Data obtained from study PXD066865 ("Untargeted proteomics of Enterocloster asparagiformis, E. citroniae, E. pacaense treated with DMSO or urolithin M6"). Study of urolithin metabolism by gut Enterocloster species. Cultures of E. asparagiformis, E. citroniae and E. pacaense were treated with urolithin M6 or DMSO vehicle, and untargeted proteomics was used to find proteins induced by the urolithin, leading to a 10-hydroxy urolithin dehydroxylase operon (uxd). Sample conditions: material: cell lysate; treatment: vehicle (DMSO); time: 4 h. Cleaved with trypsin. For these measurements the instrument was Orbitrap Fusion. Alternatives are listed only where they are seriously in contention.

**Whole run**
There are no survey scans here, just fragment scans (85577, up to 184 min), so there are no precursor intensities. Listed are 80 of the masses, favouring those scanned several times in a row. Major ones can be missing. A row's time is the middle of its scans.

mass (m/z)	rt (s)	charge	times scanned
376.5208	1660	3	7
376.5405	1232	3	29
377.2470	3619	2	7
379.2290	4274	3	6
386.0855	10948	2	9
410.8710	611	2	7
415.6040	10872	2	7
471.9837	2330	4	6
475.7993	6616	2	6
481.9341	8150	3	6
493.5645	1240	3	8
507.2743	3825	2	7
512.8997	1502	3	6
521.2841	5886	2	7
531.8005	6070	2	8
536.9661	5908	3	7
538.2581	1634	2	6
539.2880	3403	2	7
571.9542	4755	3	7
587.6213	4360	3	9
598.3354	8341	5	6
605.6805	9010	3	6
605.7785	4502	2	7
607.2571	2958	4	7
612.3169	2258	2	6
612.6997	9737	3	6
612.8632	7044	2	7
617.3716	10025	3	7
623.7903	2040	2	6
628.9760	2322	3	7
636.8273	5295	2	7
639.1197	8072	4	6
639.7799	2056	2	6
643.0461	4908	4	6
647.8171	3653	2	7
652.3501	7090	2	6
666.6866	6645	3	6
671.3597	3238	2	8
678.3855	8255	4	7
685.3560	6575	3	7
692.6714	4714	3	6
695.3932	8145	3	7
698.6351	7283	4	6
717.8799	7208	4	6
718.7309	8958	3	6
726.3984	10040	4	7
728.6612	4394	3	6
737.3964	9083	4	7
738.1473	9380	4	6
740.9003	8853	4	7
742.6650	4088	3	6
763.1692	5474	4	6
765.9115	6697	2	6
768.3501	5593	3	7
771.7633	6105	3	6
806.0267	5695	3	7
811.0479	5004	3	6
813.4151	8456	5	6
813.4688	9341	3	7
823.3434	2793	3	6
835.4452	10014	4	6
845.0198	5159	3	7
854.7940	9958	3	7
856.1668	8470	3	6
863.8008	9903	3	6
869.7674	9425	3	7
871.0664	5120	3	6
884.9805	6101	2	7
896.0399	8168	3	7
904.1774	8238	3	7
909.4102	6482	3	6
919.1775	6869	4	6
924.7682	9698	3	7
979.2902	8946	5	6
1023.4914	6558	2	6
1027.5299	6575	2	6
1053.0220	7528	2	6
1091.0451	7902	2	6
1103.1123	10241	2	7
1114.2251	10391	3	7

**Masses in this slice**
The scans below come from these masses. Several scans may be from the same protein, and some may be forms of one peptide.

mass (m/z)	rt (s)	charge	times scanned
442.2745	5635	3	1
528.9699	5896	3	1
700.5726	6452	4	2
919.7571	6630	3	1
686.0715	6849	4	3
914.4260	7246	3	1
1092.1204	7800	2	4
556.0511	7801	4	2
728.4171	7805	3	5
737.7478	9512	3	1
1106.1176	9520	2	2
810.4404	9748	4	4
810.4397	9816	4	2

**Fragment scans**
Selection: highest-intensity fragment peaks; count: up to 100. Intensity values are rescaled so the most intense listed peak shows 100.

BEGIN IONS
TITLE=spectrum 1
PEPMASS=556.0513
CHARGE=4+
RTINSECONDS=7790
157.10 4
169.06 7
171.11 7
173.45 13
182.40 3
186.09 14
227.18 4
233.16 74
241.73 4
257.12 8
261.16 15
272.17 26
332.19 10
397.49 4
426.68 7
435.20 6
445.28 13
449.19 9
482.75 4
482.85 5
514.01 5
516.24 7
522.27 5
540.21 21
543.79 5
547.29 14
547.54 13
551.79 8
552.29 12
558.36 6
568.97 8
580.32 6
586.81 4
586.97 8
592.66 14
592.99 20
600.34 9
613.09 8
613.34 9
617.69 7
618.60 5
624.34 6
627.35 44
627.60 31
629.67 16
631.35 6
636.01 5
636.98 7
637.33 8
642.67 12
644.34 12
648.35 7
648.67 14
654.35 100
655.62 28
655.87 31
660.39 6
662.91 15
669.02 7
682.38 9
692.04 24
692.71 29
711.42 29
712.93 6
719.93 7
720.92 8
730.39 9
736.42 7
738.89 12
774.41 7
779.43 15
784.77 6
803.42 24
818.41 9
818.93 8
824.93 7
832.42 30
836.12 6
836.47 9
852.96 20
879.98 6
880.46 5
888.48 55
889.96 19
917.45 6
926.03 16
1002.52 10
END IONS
Assignment: FLGQAVENPVRPFVAILGGAK with a calcium ion in place of two protons (+37.947 Da) (unlocalised) [good]
Matched peaks:
  332.19 y_4
  445.28 y_5
  558.36 y_6
  662.91 y_13²⁺
  719.93 y_14²⁺
  803.42 y_15²⁺
  852.96 y_16²⁺
  568.97 y_16³⁺
  888.48 y_17²⁺
  592.66 y_17³⁺
  654.35 y_19³⁺
  692.04 y_20³⁺
  261.16 b_2
  832.42 b_15²⁺
  1002.52 b_19²⁺
  711.42 y_14-NH3²⁺
  233.16 a_2
  551.79 parent-NH3⁴⁺
  186.09 int GGA
  257.12 int GQA
  592.99 y_17³⁺ iso1

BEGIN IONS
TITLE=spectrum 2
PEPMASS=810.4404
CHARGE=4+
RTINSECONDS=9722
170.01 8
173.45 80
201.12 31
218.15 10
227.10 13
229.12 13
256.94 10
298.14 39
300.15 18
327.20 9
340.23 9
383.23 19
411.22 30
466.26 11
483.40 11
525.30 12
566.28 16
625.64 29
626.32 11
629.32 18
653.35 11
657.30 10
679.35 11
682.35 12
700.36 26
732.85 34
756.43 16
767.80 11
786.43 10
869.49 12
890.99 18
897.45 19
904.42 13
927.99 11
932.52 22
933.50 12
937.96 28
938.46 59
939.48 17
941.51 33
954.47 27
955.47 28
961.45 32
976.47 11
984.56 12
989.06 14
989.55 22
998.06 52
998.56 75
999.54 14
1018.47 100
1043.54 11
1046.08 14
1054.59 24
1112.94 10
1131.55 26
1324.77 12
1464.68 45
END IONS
Assignment: VSDKINVINNLLDKVDTLIIGGGM(ox)AYTFAK [good]
Matched peaks:
  218.15 y_2
  466.26 y_4
  629.32 y_5
  700.36 y_6
  904.42 y_8
  961.45 y_9
  1018.47 y_10
  1131.55 y_11
  566.28 y_11²⁺
  756.43 b_7
  869.49 b_8
  890.99 b_16²⁺
  941.51 b_17²⁺
  998.06 b_18²⁺
  1054.59 b_19²⁺
  201.12 y_2-NH3
  682.35 y_6-H2O
  954.47 y_10-CH4SO
  525.30 b_5-H2O
  932.52 b_17-H2O²⁺
  989.06 b_18-H2O²⁺
  989.55 b_18-NH3²⁺
  1046.08 b_19-NH3²⁺
  229.12 int LD
  327.20 int INV
  955.47 y_10-CH4SO iso1
  998.56 b_18²⁺ iso1

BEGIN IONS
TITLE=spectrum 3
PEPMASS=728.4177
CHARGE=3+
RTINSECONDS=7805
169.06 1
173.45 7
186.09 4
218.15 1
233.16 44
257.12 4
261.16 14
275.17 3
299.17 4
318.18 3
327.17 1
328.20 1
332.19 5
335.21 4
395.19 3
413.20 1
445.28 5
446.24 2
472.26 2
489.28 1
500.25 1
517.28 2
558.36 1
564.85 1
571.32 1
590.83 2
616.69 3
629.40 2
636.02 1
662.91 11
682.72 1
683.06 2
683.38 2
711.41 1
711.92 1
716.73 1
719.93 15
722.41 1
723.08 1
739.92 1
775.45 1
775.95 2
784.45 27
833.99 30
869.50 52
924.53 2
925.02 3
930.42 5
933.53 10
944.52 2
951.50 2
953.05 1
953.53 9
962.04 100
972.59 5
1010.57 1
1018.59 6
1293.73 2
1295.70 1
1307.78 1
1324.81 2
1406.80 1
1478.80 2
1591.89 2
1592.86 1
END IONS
Compared with scan 1, the neutral mass is about 37.94 Da lighter. The peaks in common include scan 1's b_2, y_4, y_5, y_6, y_13²⁺ and y_14²⁺. Shifted by that mass, divided by the ion's charge: scan 1's y_15²⁺ to 784.45, y_16²⁺ to 833.99, y_17²⁺ to 869.50.
Assignment: FLGQAVENPVRPFVAILGGAK [firm]
Matched peaks:
  218.15 y_2
  275.17 y_3
  332.19 y_4
  445.28 y_5
  558.36 y_6
  629.40 y_7
  972.59 y_10
  564.85 y_11²⁺
  1324.81 y_13
  662.91 y_13²⁺
  719.93 y_14²⁺
  784.45 y_15²⁺
  833.99 y_16²⁺
  869.50 y_17²⁺
  933.53 y_18²⁺
  962.04 y_19²⁺
  1018.59 y_20²⁺
  261.16 b_2
  318.18 b_3
  446.24 b_4
  517.28 b_5
  1307.78 y_13-NH3
  775.45 y_15-H2O²⁺
  924.53 y_18-H2O²⁺
  925.02 y_18-NH3²⁺
  953.05 y_19-H2O²⁺
  953.53 y_19-NH3²⁺
  500.25 b_5-NH3
  233.16 a_2
  489.28 a_5
  722.41 parent-H2O³⁺
  186.09 int GQ
  257.12 int GQA
  299.17 int LGQ
  775.95 y_15-H2O²⁺ iso1

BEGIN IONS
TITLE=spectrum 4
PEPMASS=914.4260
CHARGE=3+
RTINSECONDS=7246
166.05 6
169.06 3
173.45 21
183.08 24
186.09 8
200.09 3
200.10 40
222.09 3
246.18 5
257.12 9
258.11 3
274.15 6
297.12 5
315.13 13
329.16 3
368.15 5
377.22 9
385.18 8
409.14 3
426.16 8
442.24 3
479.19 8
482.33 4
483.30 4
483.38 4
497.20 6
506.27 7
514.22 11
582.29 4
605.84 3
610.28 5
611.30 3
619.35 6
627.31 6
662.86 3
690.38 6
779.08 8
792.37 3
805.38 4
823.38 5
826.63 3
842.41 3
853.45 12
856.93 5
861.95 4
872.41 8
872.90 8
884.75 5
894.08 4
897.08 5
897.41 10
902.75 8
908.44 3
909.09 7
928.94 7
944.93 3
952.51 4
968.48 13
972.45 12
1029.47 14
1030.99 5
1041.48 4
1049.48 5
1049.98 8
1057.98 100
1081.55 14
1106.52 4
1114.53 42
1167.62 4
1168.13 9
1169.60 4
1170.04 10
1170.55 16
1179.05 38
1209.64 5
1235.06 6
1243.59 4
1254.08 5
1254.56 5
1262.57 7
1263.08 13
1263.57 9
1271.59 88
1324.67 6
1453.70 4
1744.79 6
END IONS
Assignment: AQGQEIGNSLC[+58.0055]EEDKLDYALEMVK [good]
Matched peaks:
  246.18 y_2
  377.22 y_3
  506.27 y_4
  619.35 y_5
  690.38 y_6
  853.45 y_7
  968.48 y_8
  1081.55 y_9
  1209.64 y_10
  1324.67 y_11
  662.86 y_11²⁺
  1453.70 y_12
  872.41 y_14²⁺
  928.94 y_15²⁺
  972.45 y_16²⁺
  1029.47 y_17²⁺
  1057.98 y_18²⁺
  1114.53 y_19²⁺
  1179.05 y_20²⁺
  1271.59 y_22²⁺
  200.10 b_2
  257.12 b_3
  385.18 b_4
  514.22 b_5
  627.31 b_6
  944.93 b_17²⁺
  1049.48 y_18-NH3²⁺
  1170.04 y_20-H2O²⁺
  1170.55 y_20-NH3²⁺
  1262.57 y_22-H2O²⁺
  1263.08 y_22-NH3²⁺
  183.08 b_2-NH3
  368.15 b_4-NH3
  497.20 b_5-NH3
  610.28 b_6-NH3
  908.44 parent-H2O³⁺
  186.09 int QG
  258.11 int QE
  297.12 int GQE-H2O
  315.13 int GQE
  1049.98 y_18-NH3²⁺ iso1

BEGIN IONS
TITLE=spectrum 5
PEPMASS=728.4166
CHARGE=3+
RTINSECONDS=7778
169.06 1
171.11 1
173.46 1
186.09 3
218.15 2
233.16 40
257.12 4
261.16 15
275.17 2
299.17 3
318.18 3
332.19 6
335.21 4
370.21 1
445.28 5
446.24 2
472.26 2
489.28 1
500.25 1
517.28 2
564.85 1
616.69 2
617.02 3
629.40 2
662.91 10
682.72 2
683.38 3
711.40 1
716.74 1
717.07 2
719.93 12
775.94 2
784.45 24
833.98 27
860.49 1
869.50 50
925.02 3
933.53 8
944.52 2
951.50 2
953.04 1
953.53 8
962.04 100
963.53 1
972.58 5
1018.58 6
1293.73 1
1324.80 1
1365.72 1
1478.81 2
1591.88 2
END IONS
Same precursor as scan 3 and at about the same time. The peaks in common include that scan's y_13²⁺, y_14²⁺, y_15²⁺, y_16²⁺, y_17²⁺, y_18²⁺, y_19²⁺ and y_20²⁺.
Assignment: FLGQAVENPVRPFVAILGGAK [firm]
Matched peaks:
  218.15 y_2
  275.17 y_3
  332.19 y_4
  445.28 y_5
  629.40 y_7
  972.58 y_10
  564.85 y_11²⁺
  1324.80 y_13
  662.91 y_13²⁺
  719.93 y_14²⁺
  784.45 y_15²⁺
  833.98 y_16²⁺
  869.50 y_17²⁺
  933.53 y_18²⁺
  962.04 y_19²⁺
  1018.58 y_20²⁺
  261.16 b_2
  318.18 b_3
  446.24 b_4
  517.28 b_5
  775.94 y_15-NH3²⁺
  925.02 y_18-NH3²⁺
  953.04 y_19-H2O²⁺
  953.53 y_19-NH3²⁺
  500.25 b_5-NH3
  233.16 a_2
  489.28 a_5
  171.11 int LG
  186.09 int GQ
  257.12 int GQA
  299.17 int LGQ
  370.21 int LGQA

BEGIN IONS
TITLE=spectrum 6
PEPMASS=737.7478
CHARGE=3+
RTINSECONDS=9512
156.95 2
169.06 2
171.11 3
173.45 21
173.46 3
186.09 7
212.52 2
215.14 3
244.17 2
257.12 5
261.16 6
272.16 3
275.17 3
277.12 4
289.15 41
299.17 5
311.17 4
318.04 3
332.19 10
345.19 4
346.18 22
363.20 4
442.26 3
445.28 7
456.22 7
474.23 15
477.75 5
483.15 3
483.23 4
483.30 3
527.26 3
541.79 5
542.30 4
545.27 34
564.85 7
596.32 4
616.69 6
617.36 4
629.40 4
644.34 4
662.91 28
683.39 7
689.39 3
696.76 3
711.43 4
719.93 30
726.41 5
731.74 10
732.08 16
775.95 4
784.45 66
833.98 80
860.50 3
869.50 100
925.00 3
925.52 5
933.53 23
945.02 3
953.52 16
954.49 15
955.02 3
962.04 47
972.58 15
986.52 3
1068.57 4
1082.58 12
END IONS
Compared with scan 3, the neutral mass is about 27.99 Da heavier. Shared peaks include that scan's y_11²⁺, y_13²⁺, y_14²⁺, y_15²⁺, y_16²⁺, y_17²⁺, y_18²⁺ and y_19²⁺. Shifted by that mass: scan 3's b_2 to 289.15, b_3 to 346.18, b_4 to 474.23, b_5 to 545.27.
Assignment: (fo)-FLGQAVENPVRPFVAILGGAK [fair]
Matched peaks:
  275.17 y_3
  332.19 y_4
  445.28 y_5
  629.40 y_7
  972.58 y_10
  564.85 y_11²⁺
  662.91 y_13²⁺
  719.93 y_14²⁺
  784.45 y_15²⁺
  833.98 y_16²⁺
  869.50 y_17²⁺
  933.53 y_18²⁺
  962.04 y_19²⁺
  289.15 b_2
  346.18 b_3
  474.23 b_4
  545.27 b_5
  644.34 b_6
  860.50 y_17-H2O²⁺
  953.52 y_19-NH3²⁺
  456.22 b_4-H2O
  527.26 b_5-H2O
  261.16 a_2
  731.74 parent-H2O³⁺
  732.08 parent-NH3³⁺
  171.11 int LG
  186.09 int GQ
  257.12 int GQA
  299.17 int LGQ
  311.17 int NPV

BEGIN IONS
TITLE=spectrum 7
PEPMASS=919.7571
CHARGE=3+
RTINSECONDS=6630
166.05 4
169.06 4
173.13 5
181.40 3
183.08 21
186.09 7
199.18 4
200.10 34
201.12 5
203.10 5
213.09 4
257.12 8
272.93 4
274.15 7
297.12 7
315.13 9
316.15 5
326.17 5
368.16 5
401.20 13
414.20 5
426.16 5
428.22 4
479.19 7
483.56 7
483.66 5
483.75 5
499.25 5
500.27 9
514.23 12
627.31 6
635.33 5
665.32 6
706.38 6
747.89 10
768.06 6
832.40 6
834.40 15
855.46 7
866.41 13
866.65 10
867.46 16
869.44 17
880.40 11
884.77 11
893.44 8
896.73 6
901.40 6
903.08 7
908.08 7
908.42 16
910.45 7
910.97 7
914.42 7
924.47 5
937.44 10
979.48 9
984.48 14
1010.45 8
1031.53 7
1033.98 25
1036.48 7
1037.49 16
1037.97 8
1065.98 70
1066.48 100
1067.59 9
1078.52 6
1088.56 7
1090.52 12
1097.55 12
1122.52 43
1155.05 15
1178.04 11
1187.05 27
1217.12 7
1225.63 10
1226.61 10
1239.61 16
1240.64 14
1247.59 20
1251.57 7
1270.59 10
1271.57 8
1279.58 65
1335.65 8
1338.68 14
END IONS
Relative to scan 4, the neutral mass is about 15.99 Da heavier. Recurring here: scan 4's b_2, b_3, b_5 and b_6. Shifted by that mass: that scan's y_6 to 706.38, y_7 to 869.44, y_8 to 984.48, y_9 to 1097.55, y_10 to 1225.63.
Assignment: AQGQEIGNSLC[+58.0055]EEDKLDYALEM[+15.9949]VK [good]
Matched peaks:
  706.38 y_6
  869.44 y_7
  984.48 y_8
  1097.55 y_9
  1225.63 y_10
  880.40 y_14²⁺
  1065.98 y_18²⁺
  1122.52 y_19²⁺
  1187.05 y_20²⁺
  1279.58 y_22²⁺
  200.10 b_2
  257.12 b_3
  514.23 b_5
  627.31 b_6
  1033.98 y_18-CH4SO²⁺
  1090.52 y_19-CH4SO²⁺
  1155.05 y_20-CH4SO²⁺
  1178.04 y_20-H2O²⁺
  1247.59 y_22-CH4SO²⁺
  1270.59 y_22-H2O²⁺
  183.08 b_2-NH3
  368.16 b_4-NH3
  297.12 int GQE-H2O
  315.13 int GQE
  414.20 int EIGN
  428.22 int GQEI
  1066.48 y_18²⁺ iso1

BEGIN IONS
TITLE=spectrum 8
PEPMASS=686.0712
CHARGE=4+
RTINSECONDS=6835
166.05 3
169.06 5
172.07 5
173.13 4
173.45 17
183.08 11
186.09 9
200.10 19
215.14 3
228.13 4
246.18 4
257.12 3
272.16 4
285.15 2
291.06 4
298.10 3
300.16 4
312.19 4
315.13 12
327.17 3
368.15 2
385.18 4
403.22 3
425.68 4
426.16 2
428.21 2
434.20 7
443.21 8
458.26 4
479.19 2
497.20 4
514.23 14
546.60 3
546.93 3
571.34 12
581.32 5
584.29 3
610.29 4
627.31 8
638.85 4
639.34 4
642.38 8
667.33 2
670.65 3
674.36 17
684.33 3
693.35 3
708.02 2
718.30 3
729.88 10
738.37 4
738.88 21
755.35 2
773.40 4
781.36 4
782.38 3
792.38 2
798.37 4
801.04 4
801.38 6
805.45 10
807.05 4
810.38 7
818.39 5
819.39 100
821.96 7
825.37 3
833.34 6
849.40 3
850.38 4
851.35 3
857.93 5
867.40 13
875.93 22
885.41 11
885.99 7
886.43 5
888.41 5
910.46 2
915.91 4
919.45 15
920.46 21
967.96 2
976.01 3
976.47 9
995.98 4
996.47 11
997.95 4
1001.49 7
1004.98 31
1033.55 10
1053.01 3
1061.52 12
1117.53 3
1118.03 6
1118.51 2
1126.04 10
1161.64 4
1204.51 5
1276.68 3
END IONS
Same neutral mass as scan 4, in a different charge state, but 7 min earlier. Shared peaks include that scan's b_2, b_3, b_4, b_5, b_6 and y_2.
Assignment: AQGQEIGNSLC[+58.0055]EEDKLDYALEMVK [good]
Matched peaks:
  246.18 y_2
  200.10 b_2
  257.12 b_3
  385.18 b_4
  514.23 b_5
  627.31 b_6
  684.33 b_7
  798.37 b_8
  885.41 b_9
  1118.51 b_20²⁺
  183.08 b_2-NH3
  368.15 b_4-NH3
  497.20 b_5-NH3
  610.29 b_6-NH3
  781.36 b_8-NH3
  867.40 b_9-H2O

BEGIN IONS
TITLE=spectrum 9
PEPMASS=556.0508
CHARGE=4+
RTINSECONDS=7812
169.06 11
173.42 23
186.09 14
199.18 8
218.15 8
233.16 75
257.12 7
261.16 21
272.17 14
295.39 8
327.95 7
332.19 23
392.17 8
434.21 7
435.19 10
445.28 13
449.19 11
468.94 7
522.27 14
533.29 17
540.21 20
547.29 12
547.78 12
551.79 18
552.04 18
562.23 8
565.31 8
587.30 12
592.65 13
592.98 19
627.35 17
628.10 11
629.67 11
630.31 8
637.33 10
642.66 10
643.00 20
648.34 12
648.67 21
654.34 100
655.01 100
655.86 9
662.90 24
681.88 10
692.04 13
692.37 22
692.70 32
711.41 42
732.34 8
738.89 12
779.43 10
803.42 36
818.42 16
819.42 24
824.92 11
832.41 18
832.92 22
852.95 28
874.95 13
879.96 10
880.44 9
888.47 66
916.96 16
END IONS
The same precursor as scan 1 and at about the same time. The peaks in common include that scan's y_5, y_13²⁺, y_15²⁺, y_16²⁺, y_17²⁺, y_17³⁺, y_19³⁺ and y_20³⁺.
Assignment: FLGQAVENPVRPFVAILGGAK with a calcium ion in place of two protons (+37.947 Da); the site is not settled [good]
Matched peaks:
  218.15 y_2
  332.19 y_4
  445.28 y_5
  662.90 y_13²⁺
  803.42 y_15²⁺
  852.95 y_16²⁺
  888.47 y_17²⁺
  592.65 y_17³⁺
  654.34 y_19³⁺
  692.04 y_20³⁺
  261.16 b_2
  832.41 b_15²⁺
  711.41 y_14-NH3²⁺
  880.44 b_16-NH3²⁺
  233.16 a_2
  551.79 parent-NH3⁴⁺
  186.09 int GQ
  257.12 int GQA
  552.04 parent-NH3⁴⁺ iso1
  592.98 y_17³⁺ iso1
  692.37 y_20³⁺ iso1
  692.70 y_20³⁺ iso2
  832.92 b_15²⁺ iso1

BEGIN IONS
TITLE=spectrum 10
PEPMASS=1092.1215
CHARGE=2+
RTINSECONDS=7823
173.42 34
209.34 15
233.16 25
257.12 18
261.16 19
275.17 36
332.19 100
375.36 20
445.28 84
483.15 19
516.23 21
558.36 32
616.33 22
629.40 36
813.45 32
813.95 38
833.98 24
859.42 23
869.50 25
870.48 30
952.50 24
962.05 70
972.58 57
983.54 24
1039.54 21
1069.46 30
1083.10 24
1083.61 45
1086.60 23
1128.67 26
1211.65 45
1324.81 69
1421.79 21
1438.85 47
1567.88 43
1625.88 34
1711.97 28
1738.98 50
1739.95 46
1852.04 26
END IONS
The same neutral mass as scan 5, in a different charge state. Recurring here: that scan's y_4, y_5, y_7, y_10, y_13, y_16²⁺, y_17²⁺ and y_19²⁺.
Assignment: FLGQAVENPVRPFVAILGGAK [firm]
Matched peaks:
  275.17 y_3
  332.19 y_4
  445.28 y_5
  558.36 y_6
  629.40 y_7
  972.58 y_10
  1128.67 y_11
  1324.81 y_13
  1438.85 y_14
  1567.88 y_15
  833.98 y_16²⁺
  869.50 y_17²⁺
  962.05 y_19²⁺
  261.16 b_2
  616.33 b_6
  859.42 b_8
  1211.65 b_11
  1625.88 b_15
  813.45 b_15²⁺
  1738.98 b_16
  1852.04 b_17
  983.54 b_19²⁺
  233.16 a_2
  1083.10 parent-H2O²⁺
  1083.61 parent-NH3²⁺
  257.12 int GQA
  813.95 b_15²⁺ iso1

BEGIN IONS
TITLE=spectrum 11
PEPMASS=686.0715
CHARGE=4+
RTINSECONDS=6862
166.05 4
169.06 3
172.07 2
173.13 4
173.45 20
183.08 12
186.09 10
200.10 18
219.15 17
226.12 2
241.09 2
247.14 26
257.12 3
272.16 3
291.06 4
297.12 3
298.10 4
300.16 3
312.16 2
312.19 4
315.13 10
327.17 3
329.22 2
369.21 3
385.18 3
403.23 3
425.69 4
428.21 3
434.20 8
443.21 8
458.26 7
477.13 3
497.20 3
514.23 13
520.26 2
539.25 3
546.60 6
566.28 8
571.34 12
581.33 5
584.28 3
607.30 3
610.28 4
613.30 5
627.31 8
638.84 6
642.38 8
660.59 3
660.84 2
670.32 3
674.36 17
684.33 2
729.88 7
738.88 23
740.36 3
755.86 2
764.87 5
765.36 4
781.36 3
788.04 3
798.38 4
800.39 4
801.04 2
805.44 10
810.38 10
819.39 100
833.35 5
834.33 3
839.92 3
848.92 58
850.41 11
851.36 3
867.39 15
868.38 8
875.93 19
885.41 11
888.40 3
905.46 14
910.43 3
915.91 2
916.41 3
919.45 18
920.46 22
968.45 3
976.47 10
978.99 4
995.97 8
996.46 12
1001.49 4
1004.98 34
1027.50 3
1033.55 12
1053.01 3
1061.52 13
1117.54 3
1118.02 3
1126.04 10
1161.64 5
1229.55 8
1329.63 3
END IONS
The same neutral mass as scan 4, at another charge, but 6 min earlier. The peaks in common include scan 4's b_2, b_3, b_4, b_5 and b_6.
Assignment: AQGQEIGNSLC[+58.0055]EEDKLDYALEMVK [good]
Matched peaks:
  200.10 b_2
  257.12 b_3
  385.18 b_4
  514.23 b_5
  627.31 b_6
  684.33 b_7
  798.38 b_8
  885.41 b_9
  183.08 b_2-NH3
  497.20 b_5-NH3
  610.28 b_6-NH3
  867.39 b_9-H2O
  868.38 b_9-NH3

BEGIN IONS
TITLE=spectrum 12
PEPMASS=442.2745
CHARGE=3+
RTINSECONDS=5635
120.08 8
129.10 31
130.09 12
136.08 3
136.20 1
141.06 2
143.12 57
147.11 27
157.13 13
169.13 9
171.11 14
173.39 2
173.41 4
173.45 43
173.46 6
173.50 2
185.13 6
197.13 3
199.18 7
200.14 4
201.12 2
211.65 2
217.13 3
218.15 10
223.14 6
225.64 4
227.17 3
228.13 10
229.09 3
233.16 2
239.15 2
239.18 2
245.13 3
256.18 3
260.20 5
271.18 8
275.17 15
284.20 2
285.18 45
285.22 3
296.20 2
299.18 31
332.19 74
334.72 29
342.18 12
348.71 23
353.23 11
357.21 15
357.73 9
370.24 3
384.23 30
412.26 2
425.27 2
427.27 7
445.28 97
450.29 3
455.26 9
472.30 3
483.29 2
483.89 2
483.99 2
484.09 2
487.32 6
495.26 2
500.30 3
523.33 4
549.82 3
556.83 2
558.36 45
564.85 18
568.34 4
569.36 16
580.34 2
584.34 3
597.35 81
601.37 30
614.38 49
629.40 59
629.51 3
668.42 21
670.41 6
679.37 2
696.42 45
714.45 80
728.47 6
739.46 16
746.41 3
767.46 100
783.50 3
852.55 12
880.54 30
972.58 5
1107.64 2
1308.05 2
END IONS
Compared with scan 5, the neutral mass is about 858.43 Da lighter. The peaks in common include scan 5's y_2, y_3, y_4, y_5, y_7 and y_11²⁺.
Assignment: PVRPFVAILGGAK [firm]
Matched peaks:
  147.11 y_1
  218.15 y_2
  275.17 y_3
  332.19 y_4
  445.28 y_5
  223.14 y_5²⁺
  558.36 y_6
  629.40 y_7
  728.47 y_8
  564.85 y_11²⁺
  614.38 y_12²⁺
  197.13 b_2
  353.23 b_3
  450.29 b_4
  225.64 b_4²⁺
  597.35 b_5
  299.18 b_5²⁺
  696.42 b_6
  348.71 b_6²⁺
  767.46 b_7
  384.23 b_7²⁺
  880.54 b_8
  129.10 y_1-H2O
  130.09 y_1-NH3
  200.14 y_2-H2O
  201.12 y_2-NH3
  217.13 b_4-NH3²⁺
  169.13 a_2
  569.36 a_5
  668.42 a_6
  739.46 a_7
  852.55 a_8
  143.12 int VA-CO
  157.13 int AI-CO
  171.11 int VA
  185.13 int AI
  199.18 int IL-CO
  227.17 int IL
  228.13 int LGG
  245.13 int PF
  256.18 int VR
  284.20 int VAI
  500.30 int VRPF
  120.08 imm. F

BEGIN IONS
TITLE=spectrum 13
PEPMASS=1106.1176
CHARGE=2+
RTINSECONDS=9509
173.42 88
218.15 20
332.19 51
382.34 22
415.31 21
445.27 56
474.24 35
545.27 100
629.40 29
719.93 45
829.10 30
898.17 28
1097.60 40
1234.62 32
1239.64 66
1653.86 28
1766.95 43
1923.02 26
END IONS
Assignment: (fo)-FLGQAVENPVRPFVAILGGAK [tentative]
Matched peaks:
  218.15 y_2
  332.19 y_4
  445.27 y_5
  629.40 y_7
  719.93 y_14²⁺
  474.24 b_4
  545.27 b_5
  1239.64 b_11
  1653.86 b_15
  1766.95 b_16
  1097.60 parent-NH3²⁺

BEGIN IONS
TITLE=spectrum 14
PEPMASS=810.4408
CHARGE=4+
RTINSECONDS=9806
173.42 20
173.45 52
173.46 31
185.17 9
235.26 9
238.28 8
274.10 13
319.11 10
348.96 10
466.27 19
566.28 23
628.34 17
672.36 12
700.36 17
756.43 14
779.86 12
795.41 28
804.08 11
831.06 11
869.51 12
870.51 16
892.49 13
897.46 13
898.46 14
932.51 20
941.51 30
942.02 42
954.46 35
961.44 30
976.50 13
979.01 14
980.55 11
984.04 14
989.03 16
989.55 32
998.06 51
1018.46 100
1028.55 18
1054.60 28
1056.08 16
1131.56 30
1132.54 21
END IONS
Same precursor as scan 2. Shared peaks include that scan's b_18²⁺, b_19²⁺, y_4, y_6, y_9, y_10, y_11 and y_11²⁺.
Assignment: VSDKINVINNLLDKVDTLIIGGGM(ox)AYTFAK [good]
Matched peaks:
  466.27 y_4
  700.36 y_6
  961.44 y_9
  1018.46 y_10
  1131.56 y_11
  566.28 y_11²⁺
  756.43 b_7
  869.51 b_8
  941.51 b_17²⁺
  998.06 b_18²⁺
  1054.60 b_19²⁺
  954.46 y_10-CH4SO
  932.51 b_17-H2O²⁺
  989.03 b_18-H2O²⁺
  989.55 b_18-NH3²⁺
  319.11 int GGGM(ox)

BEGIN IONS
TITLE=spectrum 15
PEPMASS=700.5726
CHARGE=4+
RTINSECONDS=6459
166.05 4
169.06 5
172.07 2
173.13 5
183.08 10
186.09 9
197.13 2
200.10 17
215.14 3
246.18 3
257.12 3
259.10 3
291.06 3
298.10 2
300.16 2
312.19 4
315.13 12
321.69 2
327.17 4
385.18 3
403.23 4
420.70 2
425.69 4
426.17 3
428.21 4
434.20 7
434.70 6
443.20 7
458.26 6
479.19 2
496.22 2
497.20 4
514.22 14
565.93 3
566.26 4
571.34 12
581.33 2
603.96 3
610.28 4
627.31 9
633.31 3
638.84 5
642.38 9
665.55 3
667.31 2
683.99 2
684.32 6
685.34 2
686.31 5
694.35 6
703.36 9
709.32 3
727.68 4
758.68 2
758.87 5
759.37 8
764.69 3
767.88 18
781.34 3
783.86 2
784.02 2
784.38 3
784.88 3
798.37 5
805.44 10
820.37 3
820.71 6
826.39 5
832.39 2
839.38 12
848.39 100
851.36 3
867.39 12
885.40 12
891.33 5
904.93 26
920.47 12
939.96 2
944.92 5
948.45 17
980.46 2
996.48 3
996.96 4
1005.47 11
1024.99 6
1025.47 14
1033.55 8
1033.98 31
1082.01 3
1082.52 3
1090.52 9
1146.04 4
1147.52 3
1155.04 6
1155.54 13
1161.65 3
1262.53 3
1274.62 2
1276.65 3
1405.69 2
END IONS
Assignment: AQGQEIGNSLC[+58.0055]EEDK[+58.0055]LDYALEMVK [speculative]
Matched peaks:
  246.18 y_2
  848.39 y_21³⁺
  867.39 y_22³⁺
  200.10 b_2
  257.12 b_3
  385.18 b_4
  514.22 b_5
  627.31 b_6
  684.32 b_7
  798.37 b_8
  885.40 b_9
  1147.52 b_20²⁺
  183.08 b_2-NH3
  496.22 b_5-H2O
  497.20 b_5-NH3
  610.28 b_6-NH3
  667.31 b_7-NH3
  781.34 b_8-NH3
  980.46 b_10-H2O
  851.36 b_15-NH3²⁺
  259.10 int GNS
  315.13 int GQE
  428.21 int GQEI

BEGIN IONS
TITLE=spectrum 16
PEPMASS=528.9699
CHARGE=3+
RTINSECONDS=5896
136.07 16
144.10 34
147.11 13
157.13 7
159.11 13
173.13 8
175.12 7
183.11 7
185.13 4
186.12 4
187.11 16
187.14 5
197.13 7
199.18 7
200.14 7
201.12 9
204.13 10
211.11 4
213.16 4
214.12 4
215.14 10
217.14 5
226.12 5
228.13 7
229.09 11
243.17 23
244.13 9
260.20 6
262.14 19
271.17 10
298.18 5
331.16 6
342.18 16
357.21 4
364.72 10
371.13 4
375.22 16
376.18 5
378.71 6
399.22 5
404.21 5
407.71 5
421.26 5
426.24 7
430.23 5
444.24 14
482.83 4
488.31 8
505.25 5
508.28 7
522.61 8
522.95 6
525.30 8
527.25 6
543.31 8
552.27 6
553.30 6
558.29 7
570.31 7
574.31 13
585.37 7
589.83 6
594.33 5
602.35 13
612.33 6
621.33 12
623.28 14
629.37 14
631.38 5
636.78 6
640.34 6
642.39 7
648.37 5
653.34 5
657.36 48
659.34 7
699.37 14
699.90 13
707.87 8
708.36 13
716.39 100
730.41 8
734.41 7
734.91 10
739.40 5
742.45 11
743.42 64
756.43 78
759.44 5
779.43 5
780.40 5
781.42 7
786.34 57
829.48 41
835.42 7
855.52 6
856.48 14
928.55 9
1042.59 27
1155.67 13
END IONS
Assignment: VSDKINVINNLLDK [firm]
Matched peaks:
  147.11 y_1
  262.14 y_2
  375.22 y_3
  488.31 y_4
  602.35 y_5
  716.39 y_6
  829.48 y_7
  928.55 y_8
  1042.59 y_9
  1155.67 y_10
  642.39 y_11²⁺
  699.90 y_12²⁺
  743.42 y_13²⁺
  187.11 b_2
  430.23 b_4
  543.31 b_5
  657.36 b_6
  756.43 b_7
  378.71 b_7²⁺
  244.13 y_2-H2O
  357.21 y_3-H2O
  699.37 y_6-NH3
  734.41 y_13-H2O²⁺
  734.91 y_13-NH3²⁺
  525.30 b_5-H2O
  640.34 b_6-NH3
  739.40 b_7-NH3
  159.11 a_2
  186.12 int NV-CO
  200.14 int IN-CO
  213.16 int VI
  214.12 int NV
  228.13 int IN
  229.09 int NN
  331.16 int SDK
  342.18 int INN
  444.24 int SDKI

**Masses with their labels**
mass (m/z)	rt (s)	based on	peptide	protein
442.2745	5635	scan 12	PVRPFVAILGGAK	pgk
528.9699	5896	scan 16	VSDKINVINNLLDK	pgk
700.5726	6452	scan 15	AQGQEIGNSLC[+58.0055]EEDK[+58.0055]LDYALEMVK (only a guess)	pgk, if the peptide is right
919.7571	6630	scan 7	AQGQEIGNSLC[+58.0055]EEDKLDYALEM[+15.9949]VK	pgk
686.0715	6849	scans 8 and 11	AQGQEIGNSLC[+58.0055]EEDKLDYALEMVK	pgk
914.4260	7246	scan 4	AQGQEIGNSLC[+58.0055]EEDKLDYALEMVK	pgk
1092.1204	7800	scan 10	FLGQAVENPVRPFVAILGGAK	pgk
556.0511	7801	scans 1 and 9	FLGQAVENPVRPFVAILGGAK and a calcium ion in place of two protons (+37.947 Da), position not fixed by the fragments	pgk
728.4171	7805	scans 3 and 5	FLGQAVENPVRPFVAILGGAK	pgk
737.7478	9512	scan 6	(fo)-FLGQAVENPVRPFVAILGGAK (uncertain)	pgk, if the peptide is right
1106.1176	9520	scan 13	(fo)-FLGQAVENPVRPFVAILGGAK (only a guess)	pgk, if the peptide is right
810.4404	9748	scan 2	VSDKINVINNLLDKVDTLIIGGGM(ox)AYTFAK	pgk
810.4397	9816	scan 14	VSDKINVINNLLDKVDTLIIGGGM(ox)AYTFAK	pgk

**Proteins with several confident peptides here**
- Scans 1, 2, 3, 4, 5, 7, 8, 9, 10, 11, 12, 14 and 16: 5 peptides of Phosphoglycerate kinase (pgk, A0AA41K8E6, Enterocloster citroniae). These scans cover residues 189-263 of its 405 residues. Scans 6, 13 and 15 may belong here too.